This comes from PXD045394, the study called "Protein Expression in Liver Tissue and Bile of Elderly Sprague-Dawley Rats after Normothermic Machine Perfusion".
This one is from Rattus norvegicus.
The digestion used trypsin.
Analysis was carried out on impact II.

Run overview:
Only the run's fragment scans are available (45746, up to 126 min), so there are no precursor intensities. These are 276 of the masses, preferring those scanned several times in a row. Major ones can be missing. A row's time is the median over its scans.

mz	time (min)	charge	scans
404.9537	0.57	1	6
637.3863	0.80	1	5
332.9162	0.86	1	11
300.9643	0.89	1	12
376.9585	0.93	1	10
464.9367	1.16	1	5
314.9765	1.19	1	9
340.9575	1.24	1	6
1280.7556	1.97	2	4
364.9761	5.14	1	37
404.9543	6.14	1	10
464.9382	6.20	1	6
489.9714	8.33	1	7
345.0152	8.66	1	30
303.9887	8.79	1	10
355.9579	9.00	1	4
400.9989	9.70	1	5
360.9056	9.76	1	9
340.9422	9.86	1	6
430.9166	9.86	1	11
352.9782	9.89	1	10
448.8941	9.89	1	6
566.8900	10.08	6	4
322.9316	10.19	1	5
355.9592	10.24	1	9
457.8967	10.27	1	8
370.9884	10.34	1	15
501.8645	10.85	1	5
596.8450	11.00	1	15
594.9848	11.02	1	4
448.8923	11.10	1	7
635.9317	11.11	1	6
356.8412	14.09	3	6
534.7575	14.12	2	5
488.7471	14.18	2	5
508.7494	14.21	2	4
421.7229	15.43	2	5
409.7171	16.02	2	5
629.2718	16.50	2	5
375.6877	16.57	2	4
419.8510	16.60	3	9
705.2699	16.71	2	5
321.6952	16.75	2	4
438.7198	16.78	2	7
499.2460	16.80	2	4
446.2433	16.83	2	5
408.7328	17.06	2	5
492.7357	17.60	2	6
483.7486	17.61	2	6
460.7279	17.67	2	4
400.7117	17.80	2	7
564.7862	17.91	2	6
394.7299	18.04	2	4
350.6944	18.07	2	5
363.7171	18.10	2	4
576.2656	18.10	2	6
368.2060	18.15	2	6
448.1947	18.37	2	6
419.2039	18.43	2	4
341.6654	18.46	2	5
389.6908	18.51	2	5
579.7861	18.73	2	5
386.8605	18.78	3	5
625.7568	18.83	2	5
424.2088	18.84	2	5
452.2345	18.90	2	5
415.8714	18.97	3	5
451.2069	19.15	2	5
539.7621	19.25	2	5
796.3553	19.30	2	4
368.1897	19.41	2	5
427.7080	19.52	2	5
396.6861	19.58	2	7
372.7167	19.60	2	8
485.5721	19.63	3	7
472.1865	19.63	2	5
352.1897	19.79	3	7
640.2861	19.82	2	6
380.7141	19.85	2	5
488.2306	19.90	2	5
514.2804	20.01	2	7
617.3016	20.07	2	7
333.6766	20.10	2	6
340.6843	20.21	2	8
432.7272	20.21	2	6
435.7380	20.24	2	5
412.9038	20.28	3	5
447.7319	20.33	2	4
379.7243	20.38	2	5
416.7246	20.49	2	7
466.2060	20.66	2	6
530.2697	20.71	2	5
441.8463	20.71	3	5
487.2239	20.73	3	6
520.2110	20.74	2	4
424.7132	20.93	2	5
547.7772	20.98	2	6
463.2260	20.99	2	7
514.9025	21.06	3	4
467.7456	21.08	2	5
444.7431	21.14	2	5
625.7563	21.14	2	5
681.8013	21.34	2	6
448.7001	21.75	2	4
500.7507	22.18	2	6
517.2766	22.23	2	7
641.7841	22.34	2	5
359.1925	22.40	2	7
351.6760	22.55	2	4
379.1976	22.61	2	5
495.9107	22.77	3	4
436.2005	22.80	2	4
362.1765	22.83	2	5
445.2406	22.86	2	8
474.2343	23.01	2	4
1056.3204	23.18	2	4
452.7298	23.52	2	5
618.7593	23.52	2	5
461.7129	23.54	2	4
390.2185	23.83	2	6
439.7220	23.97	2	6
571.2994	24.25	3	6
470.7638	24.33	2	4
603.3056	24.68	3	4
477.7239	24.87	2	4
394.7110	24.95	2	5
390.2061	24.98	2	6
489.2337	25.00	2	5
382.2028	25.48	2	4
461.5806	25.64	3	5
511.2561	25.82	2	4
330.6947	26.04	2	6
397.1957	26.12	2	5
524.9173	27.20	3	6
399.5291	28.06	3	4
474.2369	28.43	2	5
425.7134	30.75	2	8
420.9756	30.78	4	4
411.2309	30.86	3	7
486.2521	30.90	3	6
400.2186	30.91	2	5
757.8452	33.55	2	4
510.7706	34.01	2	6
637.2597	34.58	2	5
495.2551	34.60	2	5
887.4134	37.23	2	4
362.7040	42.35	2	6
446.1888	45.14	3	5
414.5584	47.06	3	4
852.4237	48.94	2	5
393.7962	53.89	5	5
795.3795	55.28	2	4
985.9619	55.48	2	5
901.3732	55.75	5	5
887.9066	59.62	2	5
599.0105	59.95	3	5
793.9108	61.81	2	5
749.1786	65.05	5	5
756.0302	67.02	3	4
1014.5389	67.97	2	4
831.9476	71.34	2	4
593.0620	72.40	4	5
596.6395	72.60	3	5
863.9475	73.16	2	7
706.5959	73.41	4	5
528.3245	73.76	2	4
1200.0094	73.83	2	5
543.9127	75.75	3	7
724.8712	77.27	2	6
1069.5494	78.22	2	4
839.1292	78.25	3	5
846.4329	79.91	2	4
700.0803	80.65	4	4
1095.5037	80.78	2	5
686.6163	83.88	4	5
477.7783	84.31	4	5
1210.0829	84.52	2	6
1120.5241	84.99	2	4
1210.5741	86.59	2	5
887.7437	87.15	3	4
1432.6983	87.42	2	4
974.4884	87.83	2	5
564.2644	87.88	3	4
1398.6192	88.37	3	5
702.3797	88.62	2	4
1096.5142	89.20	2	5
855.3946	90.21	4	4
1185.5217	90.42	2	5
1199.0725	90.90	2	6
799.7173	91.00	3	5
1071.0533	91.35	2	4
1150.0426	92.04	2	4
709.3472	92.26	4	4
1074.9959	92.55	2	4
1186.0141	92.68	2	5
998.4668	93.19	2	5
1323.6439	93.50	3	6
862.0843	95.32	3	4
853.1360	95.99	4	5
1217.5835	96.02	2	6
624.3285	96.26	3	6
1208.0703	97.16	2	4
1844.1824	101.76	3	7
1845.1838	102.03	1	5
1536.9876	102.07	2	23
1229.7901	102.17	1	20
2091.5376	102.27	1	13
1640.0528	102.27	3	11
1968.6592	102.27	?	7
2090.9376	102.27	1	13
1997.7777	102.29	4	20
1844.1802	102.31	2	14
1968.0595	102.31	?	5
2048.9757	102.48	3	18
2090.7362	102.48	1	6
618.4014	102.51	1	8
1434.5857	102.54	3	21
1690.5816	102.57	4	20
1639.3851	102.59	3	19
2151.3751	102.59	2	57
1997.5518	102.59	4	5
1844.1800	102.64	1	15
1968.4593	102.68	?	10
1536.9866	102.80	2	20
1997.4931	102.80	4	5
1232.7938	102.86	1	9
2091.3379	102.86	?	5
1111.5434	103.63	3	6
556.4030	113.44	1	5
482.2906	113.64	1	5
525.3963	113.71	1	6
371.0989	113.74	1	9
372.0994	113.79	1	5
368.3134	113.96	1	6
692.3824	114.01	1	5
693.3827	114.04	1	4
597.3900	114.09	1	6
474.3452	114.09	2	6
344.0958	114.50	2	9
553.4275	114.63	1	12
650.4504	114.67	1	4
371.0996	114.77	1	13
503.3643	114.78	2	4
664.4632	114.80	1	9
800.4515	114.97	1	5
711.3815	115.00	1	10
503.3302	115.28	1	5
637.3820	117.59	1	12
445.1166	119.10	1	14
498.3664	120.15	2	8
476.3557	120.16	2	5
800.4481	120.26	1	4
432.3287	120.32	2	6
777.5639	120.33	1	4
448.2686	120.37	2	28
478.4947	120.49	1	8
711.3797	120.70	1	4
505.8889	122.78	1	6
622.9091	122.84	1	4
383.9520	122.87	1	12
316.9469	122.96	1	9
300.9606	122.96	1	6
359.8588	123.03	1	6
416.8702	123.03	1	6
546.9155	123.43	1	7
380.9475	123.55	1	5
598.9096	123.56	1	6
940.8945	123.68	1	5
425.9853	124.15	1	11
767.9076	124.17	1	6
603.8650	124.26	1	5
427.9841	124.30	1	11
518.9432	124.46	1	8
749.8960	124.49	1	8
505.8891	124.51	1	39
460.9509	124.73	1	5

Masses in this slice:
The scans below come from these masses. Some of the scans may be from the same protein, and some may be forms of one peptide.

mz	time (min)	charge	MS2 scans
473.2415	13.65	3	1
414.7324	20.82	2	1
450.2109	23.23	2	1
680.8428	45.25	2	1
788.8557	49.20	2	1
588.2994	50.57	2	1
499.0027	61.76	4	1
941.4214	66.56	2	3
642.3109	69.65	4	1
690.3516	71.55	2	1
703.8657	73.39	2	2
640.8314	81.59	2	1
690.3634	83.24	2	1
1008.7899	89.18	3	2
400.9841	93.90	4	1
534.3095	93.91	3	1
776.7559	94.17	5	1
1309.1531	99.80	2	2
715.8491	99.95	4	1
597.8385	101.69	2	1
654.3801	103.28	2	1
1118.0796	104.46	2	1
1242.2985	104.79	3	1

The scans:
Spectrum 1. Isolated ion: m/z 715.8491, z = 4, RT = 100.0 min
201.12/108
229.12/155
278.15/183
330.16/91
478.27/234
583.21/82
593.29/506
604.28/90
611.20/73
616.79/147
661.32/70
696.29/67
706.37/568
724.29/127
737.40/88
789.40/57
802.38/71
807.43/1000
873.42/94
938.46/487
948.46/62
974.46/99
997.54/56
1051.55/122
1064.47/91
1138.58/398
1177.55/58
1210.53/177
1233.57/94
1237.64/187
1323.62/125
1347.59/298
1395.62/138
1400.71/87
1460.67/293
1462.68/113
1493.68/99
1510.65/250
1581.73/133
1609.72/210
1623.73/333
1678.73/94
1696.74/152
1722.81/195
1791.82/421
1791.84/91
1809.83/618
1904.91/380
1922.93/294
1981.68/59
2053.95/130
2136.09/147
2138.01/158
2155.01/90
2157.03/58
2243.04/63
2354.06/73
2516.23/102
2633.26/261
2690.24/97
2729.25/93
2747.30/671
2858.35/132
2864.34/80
Likeliest peptide: LDDQDHPLEIFHYVSLMTLDTVMK
ID confidence: firm, 99%
From: Cytochrome P450 4A2 (Cyp4a2, P20816) (or a close relative)
Assignments:
- a2, 201.12
- b2, 229.12
- y2, 278.15
- y4, 478.27
- y5, 593.29
- a6, 696.29
- y6, 706.37
- b6, 724.29
- int PLEIFH, 737.40
- y7-H2O, 789.40
- y7, 807.43
- y8, 938.46
- y9, 1051.55
- y10, 1138.58
- b21-H2O^2, 1233.57
- y11, 1237.64
- b11, 1323.62
- y12, 1400.71
- b12, 1460.67
- b13, 1623.73
- b14, 1722.81
- b15-H2O, 1791.84
- b15, 1809.83
- b16-H2O, 1904.91
- b16, 1922.93
- b17, 2053.95
- b18-NH3, 2138.01
- b18, 2155.01
- y23-H2O, 2729.25
- y23, 2747.30

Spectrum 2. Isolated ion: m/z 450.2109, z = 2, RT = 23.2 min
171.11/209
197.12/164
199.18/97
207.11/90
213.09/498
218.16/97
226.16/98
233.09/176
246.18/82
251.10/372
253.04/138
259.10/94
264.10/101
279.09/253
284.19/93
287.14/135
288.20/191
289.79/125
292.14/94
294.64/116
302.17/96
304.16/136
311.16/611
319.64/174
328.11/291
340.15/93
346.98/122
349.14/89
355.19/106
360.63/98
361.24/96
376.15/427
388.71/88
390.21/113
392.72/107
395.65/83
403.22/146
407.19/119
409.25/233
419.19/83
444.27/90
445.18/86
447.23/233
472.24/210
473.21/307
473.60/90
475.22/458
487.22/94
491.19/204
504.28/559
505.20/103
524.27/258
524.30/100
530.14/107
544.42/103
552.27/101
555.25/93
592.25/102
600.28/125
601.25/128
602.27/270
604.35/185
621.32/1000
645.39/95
Likeliest peptide: YDPDYVK
ID confidence: good, 85%
From: Cytochrome P450 4A2 (Cyp4a2, P20816) (or a close relative)
Assignments:
- y2, 246.18
- a2, 251.10
- y5^2, 311.16
- int DPD, 328.11
- b3, 376.15
- y3, 409.25
- int PDYV, 475.22
- b4, 491.19
- y4, 524.27
- y5, 621.32

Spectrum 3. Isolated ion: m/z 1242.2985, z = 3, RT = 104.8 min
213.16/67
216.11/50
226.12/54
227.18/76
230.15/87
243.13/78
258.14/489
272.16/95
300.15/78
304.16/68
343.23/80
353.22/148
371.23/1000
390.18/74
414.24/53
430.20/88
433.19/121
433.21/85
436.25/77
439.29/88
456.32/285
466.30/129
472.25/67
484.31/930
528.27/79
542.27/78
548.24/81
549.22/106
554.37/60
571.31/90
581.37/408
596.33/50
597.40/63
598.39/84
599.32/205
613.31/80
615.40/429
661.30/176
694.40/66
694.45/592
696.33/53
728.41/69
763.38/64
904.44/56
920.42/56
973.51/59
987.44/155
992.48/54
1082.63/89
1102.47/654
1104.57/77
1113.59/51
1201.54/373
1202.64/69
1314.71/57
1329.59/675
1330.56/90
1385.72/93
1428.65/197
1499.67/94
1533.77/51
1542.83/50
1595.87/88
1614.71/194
Likeliest peptide: TGVLIPIPQYPLYSAALAELDAVQVDYYLDEER
ID confidence: firm, 99%
From: Alanine aminotransferase 1 (Gpt, P25409)
Assignments:
- int VL, 213.16
- int LI, 227.18
- a3, 230.15
- b3, 258.14
- y2, 304.16
- a4, 343.23
- b4-H2O, 353.22
- b4, 371.23
- y3, 433.21
- int PIPQ, 436.25
- a5, 456.32
- b5-H2O, 466.30
- b5, 484.31
- y4, 548.24
- b6, 581.37
- int PIPQY, 599.32
- y5, 661.30
- b7, 694.45
- y15-NH3^2, 920.42
- y7, 987.44
- b10, 1082.63
- y8, 1102.47
- y9, 1201.54
- y10, 1329.59
- y11, 1428.65
- b14, 1542.83
- b15-H2O, 1595.87
- y13, 1614.71

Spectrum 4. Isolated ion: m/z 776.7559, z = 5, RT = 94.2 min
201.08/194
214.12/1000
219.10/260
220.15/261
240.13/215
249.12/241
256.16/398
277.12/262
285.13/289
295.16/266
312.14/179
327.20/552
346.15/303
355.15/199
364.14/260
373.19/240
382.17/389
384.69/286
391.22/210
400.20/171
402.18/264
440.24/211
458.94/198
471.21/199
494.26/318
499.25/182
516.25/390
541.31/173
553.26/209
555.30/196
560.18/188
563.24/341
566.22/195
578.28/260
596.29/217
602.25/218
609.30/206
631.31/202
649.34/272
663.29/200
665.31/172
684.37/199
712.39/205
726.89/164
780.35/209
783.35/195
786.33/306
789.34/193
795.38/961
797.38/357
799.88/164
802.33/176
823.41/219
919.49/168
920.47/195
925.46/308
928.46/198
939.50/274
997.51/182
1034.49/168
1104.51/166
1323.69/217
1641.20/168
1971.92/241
Likeliest peptide: AEVDTFMFEGHDTTASGISWVFYALATHPEHQER
ID confidence: tentative, 60%
From: Cytochrome P450 4A2 (Cyp4a2, P20816) (or a close relative), if the peptide is right
Assignments:
- b2, 201.08
- y10^2, 609.30
- b6, 663.29
- y6, 795.38
- y13^2, 799.88
- y9, 1104.51

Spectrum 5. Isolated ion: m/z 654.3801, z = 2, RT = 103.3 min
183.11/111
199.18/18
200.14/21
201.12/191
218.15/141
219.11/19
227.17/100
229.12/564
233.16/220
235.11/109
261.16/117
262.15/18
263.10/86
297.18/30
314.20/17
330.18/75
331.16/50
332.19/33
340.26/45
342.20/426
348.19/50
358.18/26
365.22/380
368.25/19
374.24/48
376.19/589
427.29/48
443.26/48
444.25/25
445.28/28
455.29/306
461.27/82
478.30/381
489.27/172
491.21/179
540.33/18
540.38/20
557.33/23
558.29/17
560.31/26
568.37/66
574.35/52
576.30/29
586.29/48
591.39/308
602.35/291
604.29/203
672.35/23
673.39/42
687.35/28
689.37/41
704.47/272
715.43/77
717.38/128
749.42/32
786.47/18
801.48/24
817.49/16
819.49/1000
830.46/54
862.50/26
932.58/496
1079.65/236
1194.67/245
Likeliest peptide: LDFLDILLFAK
ID confidence: firm, 99%
From: Cytochrome P450 4A2 (Cyp4a2, P20816) (or a close relative)
Assignments:
- int IL-CO, 199.18
- a2, 201.12
- y2, 218.15
- int FA, 219.11
- int IL, 227.17
- b2, 229.12
- int FL-CO, 233.16
- int DF-CO, 235.11
- int FL, 261.16
- int DF, 263.10
- int ILL, 340.26
- int LDI, 342.20
- a3, 348.19
- b3-H2O, 358.18
- y3, 365.22
- int LLF, 374.24
- b3, 376.19
- int LLFA, 445.28
- int LDIL, 455.29
- y4-NH3, 461.27
- y4, 478.30
- b4, 489.27
- int DFLD, 491.21
- y9^2, 540.33
- y5-NH3, 574.35
- a5, 576.30
- b5-H2O, 586.29
- y5, 591.39
- b5, 604.29
- y6, 704.47
- b6, 717.38
- y7-H2O, 801.48
- y7, 819.49
- b7, 830.46
- y8, 932.58
- y9, 1079.65
- y10, 1194.67

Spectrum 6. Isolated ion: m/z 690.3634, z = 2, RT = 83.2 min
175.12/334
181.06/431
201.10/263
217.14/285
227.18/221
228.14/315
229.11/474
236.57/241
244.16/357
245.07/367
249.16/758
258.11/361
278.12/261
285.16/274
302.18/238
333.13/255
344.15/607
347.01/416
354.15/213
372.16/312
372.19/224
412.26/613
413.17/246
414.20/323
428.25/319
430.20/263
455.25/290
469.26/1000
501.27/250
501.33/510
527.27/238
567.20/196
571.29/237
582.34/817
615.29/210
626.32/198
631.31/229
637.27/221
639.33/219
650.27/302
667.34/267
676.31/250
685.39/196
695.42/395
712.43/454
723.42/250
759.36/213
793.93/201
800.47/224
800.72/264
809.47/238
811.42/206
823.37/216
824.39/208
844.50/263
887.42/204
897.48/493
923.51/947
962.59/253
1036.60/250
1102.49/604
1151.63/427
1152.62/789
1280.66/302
Likeliest peptide: VEDLNNLIFFR
ID confidence: firm, 99%
From: Cytochrome P450 4A2 (Cyp4a2, P20816)
Assignments:
- y1, 175.12
- b2, 229.11
- b3, 344.15
- y3, 469.26
- y4, 582.34
- y5, 695.42
- y6, 809.47
- y7, 923.51
- y8, 1036.60
- y9, 1151.63
- y10, 1280.66

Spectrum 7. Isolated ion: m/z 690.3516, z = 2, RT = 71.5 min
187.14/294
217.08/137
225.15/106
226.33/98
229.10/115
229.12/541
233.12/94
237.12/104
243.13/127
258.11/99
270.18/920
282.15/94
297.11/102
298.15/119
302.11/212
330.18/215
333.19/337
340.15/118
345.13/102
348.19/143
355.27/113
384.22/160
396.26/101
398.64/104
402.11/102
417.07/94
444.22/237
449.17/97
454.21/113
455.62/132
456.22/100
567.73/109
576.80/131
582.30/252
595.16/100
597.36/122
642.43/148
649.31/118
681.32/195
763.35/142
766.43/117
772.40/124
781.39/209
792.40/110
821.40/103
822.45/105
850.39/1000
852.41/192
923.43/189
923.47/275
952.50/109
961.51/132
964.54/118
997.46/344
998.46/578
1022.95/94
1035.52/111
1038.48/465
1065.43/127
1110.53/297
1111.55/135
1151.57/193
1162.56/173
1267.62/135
Likeliest peptide: VELDAATFAEWK
ID confidence: good, 90%
From: Alpha-N-acetylgalactosaminidase (Naga, Q66H12)
Assignments:
- b2, 229.12
- y2, 333.19
- y3-H2O, 444.22
- y6, 781.39
- y7, 852.41
- y8, 923.47
- y9, 1038.48
- y10, 1151.57

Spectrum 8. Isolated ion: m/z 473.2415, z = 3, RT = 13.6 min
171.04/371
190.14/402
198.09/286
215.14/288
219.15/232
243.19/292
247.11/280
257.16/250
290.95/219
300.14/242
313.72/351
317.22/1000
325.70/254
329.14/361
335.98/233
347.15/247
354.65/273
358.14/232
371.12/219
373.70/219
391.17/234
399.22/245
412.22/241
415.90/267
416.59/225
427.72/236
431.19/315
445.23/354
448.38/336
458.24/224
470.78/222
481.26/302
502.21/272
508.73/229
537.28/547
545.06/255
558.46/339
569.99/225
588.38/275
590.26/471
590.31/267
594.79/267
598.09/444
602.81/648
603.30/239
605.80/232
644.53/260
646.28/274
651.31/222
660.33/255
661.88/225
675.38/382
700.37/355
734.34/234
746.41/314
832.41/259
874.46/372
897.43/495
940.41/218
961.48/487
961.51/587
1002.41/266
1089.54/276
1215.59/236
Likeliest peptide: VNDQSQASRN(+0.98)GLK
ID confidence: good, 85%
From: Alanine aminotransferase 1 (Gpt, P25409)
Assignments:
- y3, 317.22
- b3, 329.14
- y9^2, 481.26
- y12-NH3^2, 651.31
- y6, 675.38
- y7, 746.41
- y8, 874.46
- y9, 961.51
- y10, 1089.54

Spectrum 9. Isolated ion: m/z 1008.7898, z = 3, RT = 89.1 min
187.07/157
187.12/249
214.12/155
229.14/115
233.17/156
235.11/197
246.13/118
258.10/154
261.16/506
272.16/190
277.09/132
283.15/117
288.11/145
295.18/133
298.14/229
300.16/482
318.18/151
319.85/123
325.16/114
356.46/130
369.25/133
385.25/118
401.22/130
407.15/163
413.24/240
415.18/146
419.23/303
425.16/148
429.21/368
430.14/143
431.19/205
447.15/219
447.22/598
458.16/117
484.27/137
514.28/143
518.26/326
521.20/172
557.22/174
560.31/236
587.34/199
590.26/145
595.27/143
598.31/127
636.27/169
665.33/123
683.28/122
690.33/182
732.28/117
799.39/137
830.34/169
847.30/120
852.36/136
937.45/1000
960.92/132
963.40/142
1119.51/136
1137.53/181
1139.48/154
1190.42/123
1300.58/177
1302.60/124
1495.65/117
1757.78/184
Likeliest peptide: EGLFLMADEVYQDNVYAEGSQFHSFK
ID confidence: good, 90%
From: Alanine aminotransferase 1 (Gpt, P25409)
Assignments:
- b2, 187.07
- int AEG, 258.10
- a3, 272.16
- b3, 300.16
- int GLF, 318.18
- int YQD, 407.15
- int ADEV, 415.18
- a4, 419.23
- b4-H2O, 429.21
- int LMAD, 431.19
- int MADE, 447.15
- b4, 447.22
- y4, 518.26
- b5, 560.31
- y5, 665.33
- y8, 937.45
- y10-H2O, 1119.51
- y10, 1137.53
- y11, 1300.58

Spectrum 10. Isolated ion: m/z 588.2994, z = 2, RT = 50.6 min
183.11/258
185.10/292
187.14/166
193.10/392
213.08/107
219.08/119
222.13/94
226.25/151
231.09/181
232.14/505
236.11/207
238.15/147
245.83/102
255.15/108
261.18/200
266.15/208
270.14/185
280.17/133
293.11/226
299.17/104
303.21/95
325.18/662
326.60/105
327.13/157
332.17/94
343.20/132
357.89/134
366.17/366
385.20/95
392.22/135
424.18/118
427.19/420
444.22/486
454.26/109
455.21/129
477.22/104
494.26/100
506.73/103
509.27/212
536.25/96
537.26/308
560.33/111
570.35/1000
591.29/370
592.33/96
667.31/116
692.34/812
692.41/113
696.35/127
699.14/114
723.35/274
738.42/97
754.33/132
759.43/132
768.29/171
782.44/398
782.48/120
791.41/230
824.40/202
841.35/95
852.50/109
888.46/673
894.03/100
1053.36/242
Likeliest peptide: LSSPVTFPDGR
ID confidence: good, 90%
From: Cytochrome P450 4A2 (Cyp4a2, P20816) (or a close relative)
Assignments:
- b2-H2O, 183.11
- y2, 232.14
- b3-H2O, 270.14
- b4, 385.20
- y4-NH3, 427.19
- y4, 444.22
- y5, 591.29
- y6, 692.34
- y7, 791.41
- y8, 888.46

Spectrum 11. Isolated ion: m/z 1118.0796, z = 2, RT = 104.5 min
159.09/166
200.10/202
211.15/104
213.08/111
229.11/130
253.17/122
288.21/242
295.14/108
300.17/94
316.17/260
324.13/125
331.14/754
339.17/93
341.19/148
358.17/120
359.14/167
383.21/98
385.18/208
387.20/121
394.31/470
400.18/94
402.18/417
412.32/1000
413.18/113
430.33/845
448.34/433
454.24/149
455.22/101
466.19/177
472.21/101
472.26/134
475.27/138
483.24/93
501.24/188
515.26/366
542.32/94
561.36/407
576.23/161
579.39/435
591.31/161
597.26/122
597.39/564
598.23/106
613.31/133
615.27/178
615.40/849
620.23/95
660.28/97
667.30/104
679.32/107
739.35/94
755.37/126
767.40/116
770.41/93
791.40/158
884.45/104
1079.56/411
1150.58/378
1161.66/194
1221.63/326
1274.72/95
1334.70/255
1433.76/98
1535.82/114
Likeliest peptide: AQMALWTVLAAPLFMSTDLR
ID confidence: firm, 99%
From: Alpha-N-acetylgalactosaminidase (Naga, Q66H12)
Assignments:
- imm W, 159.09
- b2, 200.10
- y2, 288.21
- b3, 331.14
- int WTV, 387.20
- b4, 402.18
- int ALWT, 472.26
- b5, 515.26
- y5, 591.31
- y9, 1079.56
- y10, 1150.58
- y11, 1221.63
- y12, 1334.70
- y13, 1433.76

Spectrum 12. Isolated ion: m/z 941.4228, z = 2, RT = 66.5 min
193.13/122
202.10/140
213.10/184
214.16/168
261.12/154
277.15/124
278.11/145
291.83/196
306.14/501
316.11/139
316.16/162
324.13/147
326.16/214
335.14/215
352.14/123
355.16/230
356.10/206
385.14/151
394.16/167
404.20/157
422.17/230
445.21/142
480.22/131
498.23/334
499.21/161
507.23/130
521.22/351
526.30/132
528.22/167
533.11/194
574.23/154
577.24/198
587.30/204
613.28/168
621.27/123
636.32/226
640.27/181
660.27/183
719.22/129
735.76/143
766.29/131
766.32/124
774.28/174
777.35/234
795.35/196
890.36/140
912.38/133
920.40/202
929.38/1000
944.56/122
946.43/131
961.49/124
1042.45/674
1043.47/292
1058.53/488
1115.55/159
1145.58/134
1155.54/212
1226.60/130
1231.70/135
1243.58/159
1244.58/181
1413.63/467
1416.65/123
Likeliest peptide: SAFYGNSIIYNMSSDGR
ID confidence: good, 90%
From: Cytochrome P450 4A2 (Cyp4a2, P20816) (or a close relative)
Assignments:
- b3, 306.14
- y11-NH3^2, 613.28
- b6, 640.27
- y7, 766.32
- y9, 1042.45
- y10, 1155.54
- y13, 1413.63

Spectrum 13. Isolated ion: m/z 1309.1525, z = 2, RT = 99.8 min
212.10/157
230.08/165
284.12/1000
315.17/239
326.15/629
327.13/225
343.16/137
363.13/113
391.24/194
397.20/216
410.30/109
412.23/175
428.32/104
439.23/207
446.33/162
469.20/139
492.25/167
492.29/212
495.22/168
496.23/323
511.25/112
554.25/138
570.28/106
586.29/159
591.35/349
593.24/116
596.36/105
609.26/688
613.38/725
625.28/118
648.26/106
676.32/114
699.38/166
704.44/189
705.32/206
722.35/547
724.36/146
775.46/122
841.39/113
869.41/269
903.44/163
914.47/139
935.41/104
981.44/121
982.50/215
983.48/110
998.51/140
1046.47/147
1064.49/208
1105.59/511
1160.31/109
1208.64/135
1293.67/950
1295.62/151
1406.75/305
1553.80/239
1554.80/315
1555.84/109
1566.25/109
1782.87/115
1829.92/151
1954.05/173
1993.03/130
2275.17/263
Likeliest peptide: DGGIPADPNNIFLSTGASDAIVTMLK
ID confidence: good, 90%
From: Alanine aminotransferase 1 (Gpt, P25409)
Assignments:
- b3, 230.08
- int PAD, 284.12
- a4, 315.17
- int PNN, 326.15
- b4, 343.16
- y3, 391.24
- int IPAD, 397.20
- int PNNI, 439.23
- y4, 492.29
- int PADPN, 495.22
- b6, 511.25
- y5, 591.35
- int PADPNN, 609.26
- int PNNIFL, 699.38
- y6, 704.44
- b8-H2O, 705.32
- y7, 775.46
- b11-H2O, 1046.47
- b11, 1064.49
- y11, 1105.59
- y13, 1293.67
- y14, 1406.75
- y15, 1553.80
- y15 13C, 1554.80
- y22, 2275.17

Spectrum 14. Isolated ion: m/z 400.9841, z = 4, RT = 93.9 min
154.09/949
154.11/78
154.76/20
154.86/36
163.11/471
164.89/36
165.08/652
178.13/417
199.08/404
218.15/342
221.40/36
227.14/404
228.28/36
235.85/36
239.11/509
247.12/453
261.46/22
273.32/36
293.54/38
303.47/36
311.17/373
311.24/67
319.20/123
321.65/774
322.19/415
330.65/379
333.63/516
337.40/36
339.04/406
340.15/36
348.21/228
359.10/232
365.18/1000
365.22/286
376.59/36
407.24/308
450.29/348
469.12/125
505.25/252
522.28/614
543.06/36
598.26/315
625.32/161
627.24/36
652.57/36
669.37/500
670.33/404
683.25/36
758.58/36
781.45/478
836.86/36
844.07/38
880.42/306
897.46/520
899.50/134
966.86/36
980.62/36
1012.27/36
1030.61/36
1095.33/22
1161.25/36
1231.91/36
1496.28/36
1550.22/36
Compared with scan 5, the neutral mass is about 293.16 Da heavier. The peaks in common include that scan's y2 and y3. Shifted by that mass: that scan's b2 to 522.28 (b4 here), b5 to 897.46 (b7 here).
Likeliest peptide: RHLDFLDILLFAK
ID confidence: good, 90%
From: Cytochrome P450 4A2 (Cyp4a2, P20816) (or a close relative)
Assignments:
- y2, 218.15
- y3, 365.22
- b4-NH3, 505.25
- b4, 522.28
- b7-NH3, 880.42
- b7, 897.46

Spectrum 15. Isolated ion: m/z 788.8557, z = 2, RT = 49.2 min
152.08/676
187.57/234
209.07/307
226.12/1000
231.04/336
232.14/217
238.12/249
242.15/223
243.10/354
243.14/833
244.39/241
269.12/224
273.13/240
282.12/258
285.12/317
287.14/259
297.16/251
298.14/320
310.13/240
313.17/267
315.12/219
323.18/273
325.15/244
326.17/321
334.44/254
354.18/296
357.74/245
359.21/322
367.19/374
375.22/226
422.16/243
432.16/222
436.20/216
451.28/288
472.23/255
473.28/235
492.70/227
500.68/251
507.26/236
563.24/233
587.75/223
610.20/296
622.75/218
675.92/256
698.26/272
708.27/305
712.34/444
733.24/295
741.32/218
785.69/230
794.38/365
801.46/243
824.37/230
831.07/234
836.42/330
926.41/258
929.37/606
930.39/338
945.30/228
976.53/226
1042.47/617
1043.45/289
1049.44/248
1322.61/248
Likeliest peptide: YGNSIIYNMSSDGR
ID confidence: tentative, 45%
From: Cytochrome P450 4A2 (Cyp4a2, P20816) (or a close relative), if the peptide is right
Assignments:
- y2, 232.14
- b4, 422.16
- b7-NH3, 794.38
- y8, 929.37
- y9, 1042.47

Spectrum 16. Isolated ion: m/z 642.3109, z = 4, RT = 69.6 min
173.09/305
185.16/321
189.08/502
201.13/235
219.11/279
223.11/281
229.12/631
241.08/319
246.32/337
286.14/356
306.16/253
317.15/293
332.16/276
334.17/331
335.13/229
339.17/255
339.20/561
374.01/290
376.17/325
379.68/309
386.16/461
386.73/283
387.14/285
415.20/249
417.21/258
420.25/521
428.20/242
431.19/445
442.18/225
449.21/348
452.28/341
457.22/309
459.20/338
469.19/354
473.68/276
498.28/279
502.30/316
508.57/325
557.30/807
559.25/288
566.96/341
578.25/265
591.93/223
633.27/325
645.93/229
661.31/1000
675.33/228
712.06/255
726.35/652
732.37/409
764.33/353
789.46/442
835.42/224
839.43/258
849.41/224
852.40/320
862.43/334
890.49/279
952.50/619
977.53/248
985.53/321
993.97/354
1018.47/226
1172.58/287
Likeliest peptide: VLMEMGPPYSTQQELASFHSVSK
ID confidence: tentative, 60%
From: Alanine aminotransferase 1 (Gpt, P25409), if the peptide is right
Assignments:
- a2, 185.16
- y4, 420.25
- y5, 557.30
- b6, 661.31
- y8, 862.43
- b9, 1018.47

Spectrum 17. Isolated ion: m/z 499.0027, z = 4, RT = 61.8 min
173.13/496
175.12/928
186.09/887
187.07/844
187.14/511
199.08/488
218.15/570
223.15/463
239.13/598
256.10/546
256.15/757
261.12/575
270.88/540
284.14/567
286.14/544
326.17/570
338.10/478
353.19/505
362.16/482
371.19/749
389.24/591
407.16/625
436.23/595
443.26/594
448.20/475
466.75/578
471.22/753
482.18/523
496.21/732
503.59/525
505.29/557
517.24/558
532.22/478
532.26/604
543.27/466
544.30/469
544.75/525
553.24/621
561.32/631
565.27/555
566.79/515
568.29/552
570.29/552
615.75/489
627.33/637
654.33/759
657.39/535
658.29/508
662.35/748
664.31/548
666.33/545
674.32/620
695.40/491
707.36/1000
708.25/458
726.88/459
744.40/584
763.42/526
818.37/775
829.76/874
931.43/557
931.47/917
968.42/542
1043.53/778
Likeliest peptide: ANIGDAQAMGQRPITFFR
ID confidence: good, 90%
From: Alanine aminotransferase 1 (Gpt, P25409)
Assignments:
- y1, 175.12
- b2, 186.09
- b5, 471.22
- y9^2, 561.32
- y4, 570.29
- y11^2, 662.35
- y6-NH3, 763.42

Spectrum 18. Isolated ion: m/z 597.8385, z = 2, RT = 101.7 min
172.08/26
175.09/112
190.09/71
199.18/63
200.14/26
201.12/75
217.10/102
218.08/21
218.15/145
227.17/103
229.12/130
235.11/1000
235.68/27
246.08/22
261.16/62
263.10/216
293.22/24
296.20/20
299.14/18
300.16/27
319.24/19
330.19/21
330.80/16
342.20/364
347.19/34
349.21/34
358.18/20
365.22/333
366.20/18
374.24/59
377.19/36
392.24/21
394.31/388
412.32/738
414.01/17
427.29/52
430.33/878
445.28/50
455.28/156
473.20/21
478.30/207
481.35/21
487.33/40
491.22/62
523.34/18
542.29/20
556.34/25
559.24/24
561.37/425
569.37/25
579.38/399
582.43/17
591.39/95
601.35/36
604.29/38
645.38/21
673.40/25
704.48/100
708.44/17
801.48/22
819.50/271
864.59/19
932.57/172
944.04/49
Compared with scan 5, this peptide measures about 113.08 Da lighter. Shared peaks include scan 5's y2, y3, y4, y5, y6, y7 and y8. Moved by the same mass: scan 5's b3 to 263.10 (b2 here), b5 to 491.22 (b4 here).
Likeliest peptide: DFLDILLFAK
ID confidence: firm, 99%
From: Cytochrome P450 4A2 (Cyp4a2, P20816) (or a close relative)
Assignments:
- y2-NH3, 201.12
- y2, 218.15
- a2, 235.11
- b2, 263.10
- y5^2, 296.20
- b3-H2O, 358.18
- y3, 365.22
- int LLF, 374.24
- int LLFA, 445.28
- int LDIL, 455.28
- b4-H2O, 473.20
- y4, 478.30
- int ILLF, 487.33
- b4, 491.22
- y5, 591.39
- y6, 704.48
- y7-H2O, 801.48
- y7, 819.50
- y8, 932.57

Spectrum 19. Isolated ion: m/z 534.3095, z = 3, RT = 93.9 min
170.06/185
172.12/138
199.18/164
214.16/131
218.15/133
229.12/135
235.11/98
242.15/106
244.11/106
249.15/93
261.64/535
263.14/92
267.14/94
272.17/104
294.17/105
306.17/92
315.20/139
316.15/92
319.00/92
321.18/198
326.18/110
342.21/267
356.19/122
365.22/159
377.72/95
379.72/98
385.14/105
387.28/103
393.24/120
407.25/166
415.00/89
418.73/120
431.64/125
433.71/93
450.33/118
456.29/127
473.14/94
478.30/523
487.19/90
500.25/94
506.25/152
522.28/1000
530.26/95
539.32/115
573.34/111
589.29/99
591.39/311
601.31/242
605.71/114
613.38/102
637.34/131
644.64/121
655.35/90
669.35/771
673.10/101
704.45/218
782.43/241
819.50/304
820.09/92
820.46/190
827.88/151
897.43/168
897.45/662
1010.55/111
Same neutral mass as scan 14, at another charge and at about the same time. Shared peaks include scan 14's b4, b7, y2 and y3.
Likeliest peptide: RHLDFLDILLFAK
ID confidence: firm, 99%
From: Cytochrome P450 4A2 (Cyp4a2, P20816) (or a close relative)
Assignments:
- y2, 218.15
- int LD, 229.12
- b4^2, 261.64
- b2, 294.17
- y3, 365.22
- b3, 407.25
- y4, 478.30
- b4, 522.28
- y5, 591.39
- b5, 669.35
- b6, 782.43
- y7, 819.50
- b7, 897.45
- b8, 1010.55

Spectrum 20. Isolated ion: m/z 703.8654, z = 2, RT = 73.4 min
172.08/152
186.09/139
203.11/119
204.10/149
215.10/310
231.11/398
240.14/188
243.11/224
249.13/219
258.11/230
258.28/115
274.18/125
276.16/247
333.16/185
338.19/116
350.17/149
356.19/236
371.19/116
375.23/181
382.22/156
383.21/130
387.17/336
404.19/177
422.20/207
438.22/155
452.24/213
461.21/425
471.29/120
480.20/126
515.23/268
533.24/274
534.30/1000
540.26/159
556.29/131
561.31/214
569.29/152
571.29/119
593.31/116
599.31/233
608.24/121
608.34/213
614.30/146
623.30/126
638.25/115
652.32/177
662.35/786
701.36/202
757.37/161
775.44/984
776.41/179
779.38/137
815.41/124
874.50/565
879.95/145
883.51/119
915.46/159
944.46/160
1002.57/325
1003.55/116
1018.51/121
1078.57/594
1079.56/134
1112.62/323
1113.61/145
Likeliest peptide: EFQQVLTWVEK
ID confidence: firm, 99%
From: Cytochrome P450 4A2 (Cyp4a2, P20816) (or a close relative)
Assignments:
- a2, 249.13
- y2, 276.16
- int QQV, 356.19
- y3, 375.23
- b3-H2O, 387.17
- b4-H2O, 515.23
- b4, 533.24
- y4, 561.31
- b5-H2O, 614.30
- y5, 662.35
- y6, 775.44
- y7, 874.50
- y8, 1002.57
- y9-H2O, 1112.62
- y9-NH3, 1113.61

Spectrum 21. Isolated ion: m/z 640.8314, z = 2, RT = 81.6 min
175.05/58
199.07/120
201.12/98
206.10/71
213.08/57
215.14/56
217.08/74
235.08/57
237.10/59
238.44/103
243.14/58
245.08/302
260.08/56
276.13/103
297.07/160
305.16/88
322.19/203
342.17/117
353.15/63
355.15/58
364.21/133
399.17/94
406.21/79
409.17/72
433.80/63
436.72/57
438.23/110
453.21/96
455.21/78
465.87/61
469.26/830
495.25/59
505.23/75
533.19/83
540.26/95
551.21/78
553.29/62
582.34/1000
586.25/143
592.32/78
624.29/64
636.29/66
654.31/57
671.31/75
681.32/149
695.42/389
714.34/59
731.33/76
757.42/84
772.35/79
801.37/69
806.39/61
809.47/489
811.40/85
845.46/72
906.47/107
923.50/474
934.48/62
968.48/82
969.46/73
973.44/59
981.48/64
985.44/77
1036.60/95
Compared with scan 6, the neutral mass is about 99.06 Da lighter. The peaks in common include scan 6's y3, y4, y5, y6, y7 and y8. Moved by the same mass: scan 6's b3 to 245.08 (b2 here).
Likeliest peptide: EDLNNLIFFR
ID confidence: firm, 99%
From: Cytochrome P450 4A2 (Cyp4a2, P20816)
Assignments:
- b2, 245.08
- y2-NH3, 305.16
- y2, 322.19
- y3, 469.26
- y4, 582.34
- b5, 586.25
- b6-H2O, 681.32
- y5, 695.42
- y6, 809.47
- y7-NH3, 906.47
- y7, 923.50
- y8, 1036.60

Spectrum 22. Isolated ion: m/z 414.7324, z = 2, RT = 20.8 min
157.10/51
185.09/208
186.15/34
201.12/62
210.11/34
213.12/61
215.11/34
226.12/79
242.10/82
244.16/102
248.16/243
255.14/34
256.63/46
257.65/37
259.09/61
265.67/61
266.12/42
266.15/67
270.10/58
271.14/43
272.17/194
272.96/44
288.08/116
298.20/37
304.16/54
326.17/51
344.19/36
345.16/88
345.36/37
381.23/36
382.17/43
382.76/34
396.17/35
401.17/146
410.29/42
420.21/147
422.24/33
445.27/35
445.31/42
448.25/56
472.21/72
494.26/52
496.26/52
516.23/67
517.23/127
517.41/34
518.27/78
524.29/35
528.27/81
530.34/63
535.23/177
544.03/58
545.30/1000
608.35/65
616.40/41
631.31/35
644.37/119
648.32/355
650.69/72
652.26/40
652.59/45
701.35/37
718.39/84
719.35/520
Likeliest peptide: SPVPSVSR
ID confidence: speculative, 35%
From: Cytochrome P450 4A2 (Cyp4a2, P20816), if the peptide is right
Assignments:
- b2, 185.09
- b3-H2O, 266.15
- y3-NH3, 344.19
- y4, 448.25
- y5-NH3, 528.27
- y5, 545.30
- y6, 644.37

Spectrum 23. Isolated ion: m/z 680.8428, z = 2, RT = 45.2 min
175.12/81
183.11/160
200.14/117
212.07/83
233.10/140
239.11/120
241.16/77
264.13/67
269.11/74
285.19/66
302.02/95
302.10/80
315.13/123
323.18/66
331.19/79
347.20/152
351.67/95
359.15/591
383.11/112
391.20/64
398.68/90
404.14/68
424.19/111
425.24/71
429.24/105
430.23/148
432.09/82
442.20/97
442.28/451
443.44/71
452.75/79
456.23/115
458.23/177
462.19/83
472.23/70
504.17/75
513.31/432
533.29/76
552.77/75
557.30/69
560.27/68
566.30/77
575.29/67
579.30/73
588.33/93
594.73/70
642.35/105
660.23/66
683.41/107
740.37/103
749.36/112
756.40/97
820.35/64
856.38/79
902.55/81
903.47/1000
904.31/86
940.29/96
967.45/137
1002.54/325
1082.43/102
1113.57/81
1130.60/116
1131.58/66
Likeliest peptide: TEQVFNEAPGIR
ID confidence: firm, 99%
From: Alanine aminotransferase 1 (Gpt, P25409)
Assignments:
- int NEA, 315.13
- b3, 359.15
- y4-NH3, 425.24
- a4, 430.23
- y4, 442.28
- b4, 458.23
- y5, 513.31
- y10-NH3^2, 557.30
- y6, 642.35
- y7, 756.40
- y8, 903.47
- y9, 1002.54
- y10-NH3, 1113.57
- y10, 1130.60

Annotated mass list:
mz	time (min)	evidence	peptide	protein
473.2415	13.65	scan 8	VNDQSQASRN(+0.98)GLK	Gpt
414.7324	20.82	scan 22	SPVPSVSR (only a guess)	Cyp4a2, if the peptide is right
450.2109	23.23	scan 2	YDPDYVK	Cyp4a2 (or a close relative)
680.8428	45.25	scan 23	TEQVFNEAPGIR	Gpt
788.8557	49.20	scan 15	YGNSIIYNMSSDGR (only a guess)	Cyp4a2 (or a close relative), if the peptide is right
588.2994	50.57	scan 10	LSSPVTFPDGR	Cyp4a2 (or a close relative)
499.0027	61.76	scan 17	ANIGDAQAMGQRPITFFR	Gpt
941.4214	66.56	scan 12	SAFYGNSIIYNMSSDGR	Cyp4a2 (or a close relative)
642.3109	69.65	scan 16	VLMEMGPPYSTQQELASFHSVSK (uncertain)	Gpt, if the peptide is right
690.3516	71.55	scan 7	VELDAATFAEWK	Naga
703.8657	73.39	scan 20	EFQQVLTWVEK	Cyp4a2 (or a close relative)
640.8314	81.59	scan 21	EDLNNLIFFR	Cyp4a2
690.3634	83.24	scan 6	VEDLNNLIFFR	Cyp4a2
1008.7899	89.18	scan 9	EGLFLMADEVYQDNVYAEGSQFHSFK	Gpt
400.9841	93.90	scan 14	RHLDFLDILLFAK	Cyp4a2 (or a close relative)
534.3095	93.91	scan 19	RHLDFLDILLFAK	Cyp4a2 (or a close relative)
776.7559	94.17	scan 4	AEVDTFMFEGHDTTASGISWVFYALATHPEHQER (uncertain)	Cyp4a2 (or a close relative), if the peptide is right
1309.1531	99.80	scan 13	DGGIPADPNNIFLSTGASDAIVTMLK	Gpt
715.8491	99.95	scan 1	LDDQDHPLEIFHYVSLMTLDTVMK	Cyp4a2 (or a close relative)
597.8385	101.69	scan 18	DFLDILLFAK	Cyp4a2 (or a close relative)
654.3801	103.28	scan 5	LDFLDILLFAK	Cyp4a2 (or a close relative)
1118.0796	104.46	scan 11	AQMALWTVLAAPLFMSTDLR	Naga
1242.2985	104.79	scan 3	TGVLIPIPQYPLYSAALAELDAVQVDYYLDEER	Gpt

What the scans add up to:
- Scans 1, 2, 5, 6, 10, 12, 14, 18, 19, 20 and 21: 10 peptides of Cytochrome P450 4A2 (Cyp4a2, P20816). These scans cover residues 68-78, 97-103, 170-193, 215-225, 228-244, 281-293 and 387-397 of its 504 residues. 8 of the peptides could also come from a close relative. Scans 4, 15 and 22 may belong here too.
- Scans 3, 8, 9, 13, 17 and 23: 6 peptides of Alanine aminotransferase 1 (Gpt, P25409). These scans cover residues 5-17, 66-83, 144-169, 180-212, 265-290 and 393-404 of its 496 residues. Scan 16 may belong here too.
- Scans 7 and 11: 2 peptides of Alpha-N-acetylgalactosaminidase (Naga, Q66H12). These scans cover residues 138-149 and 268-287 of its 415 residues.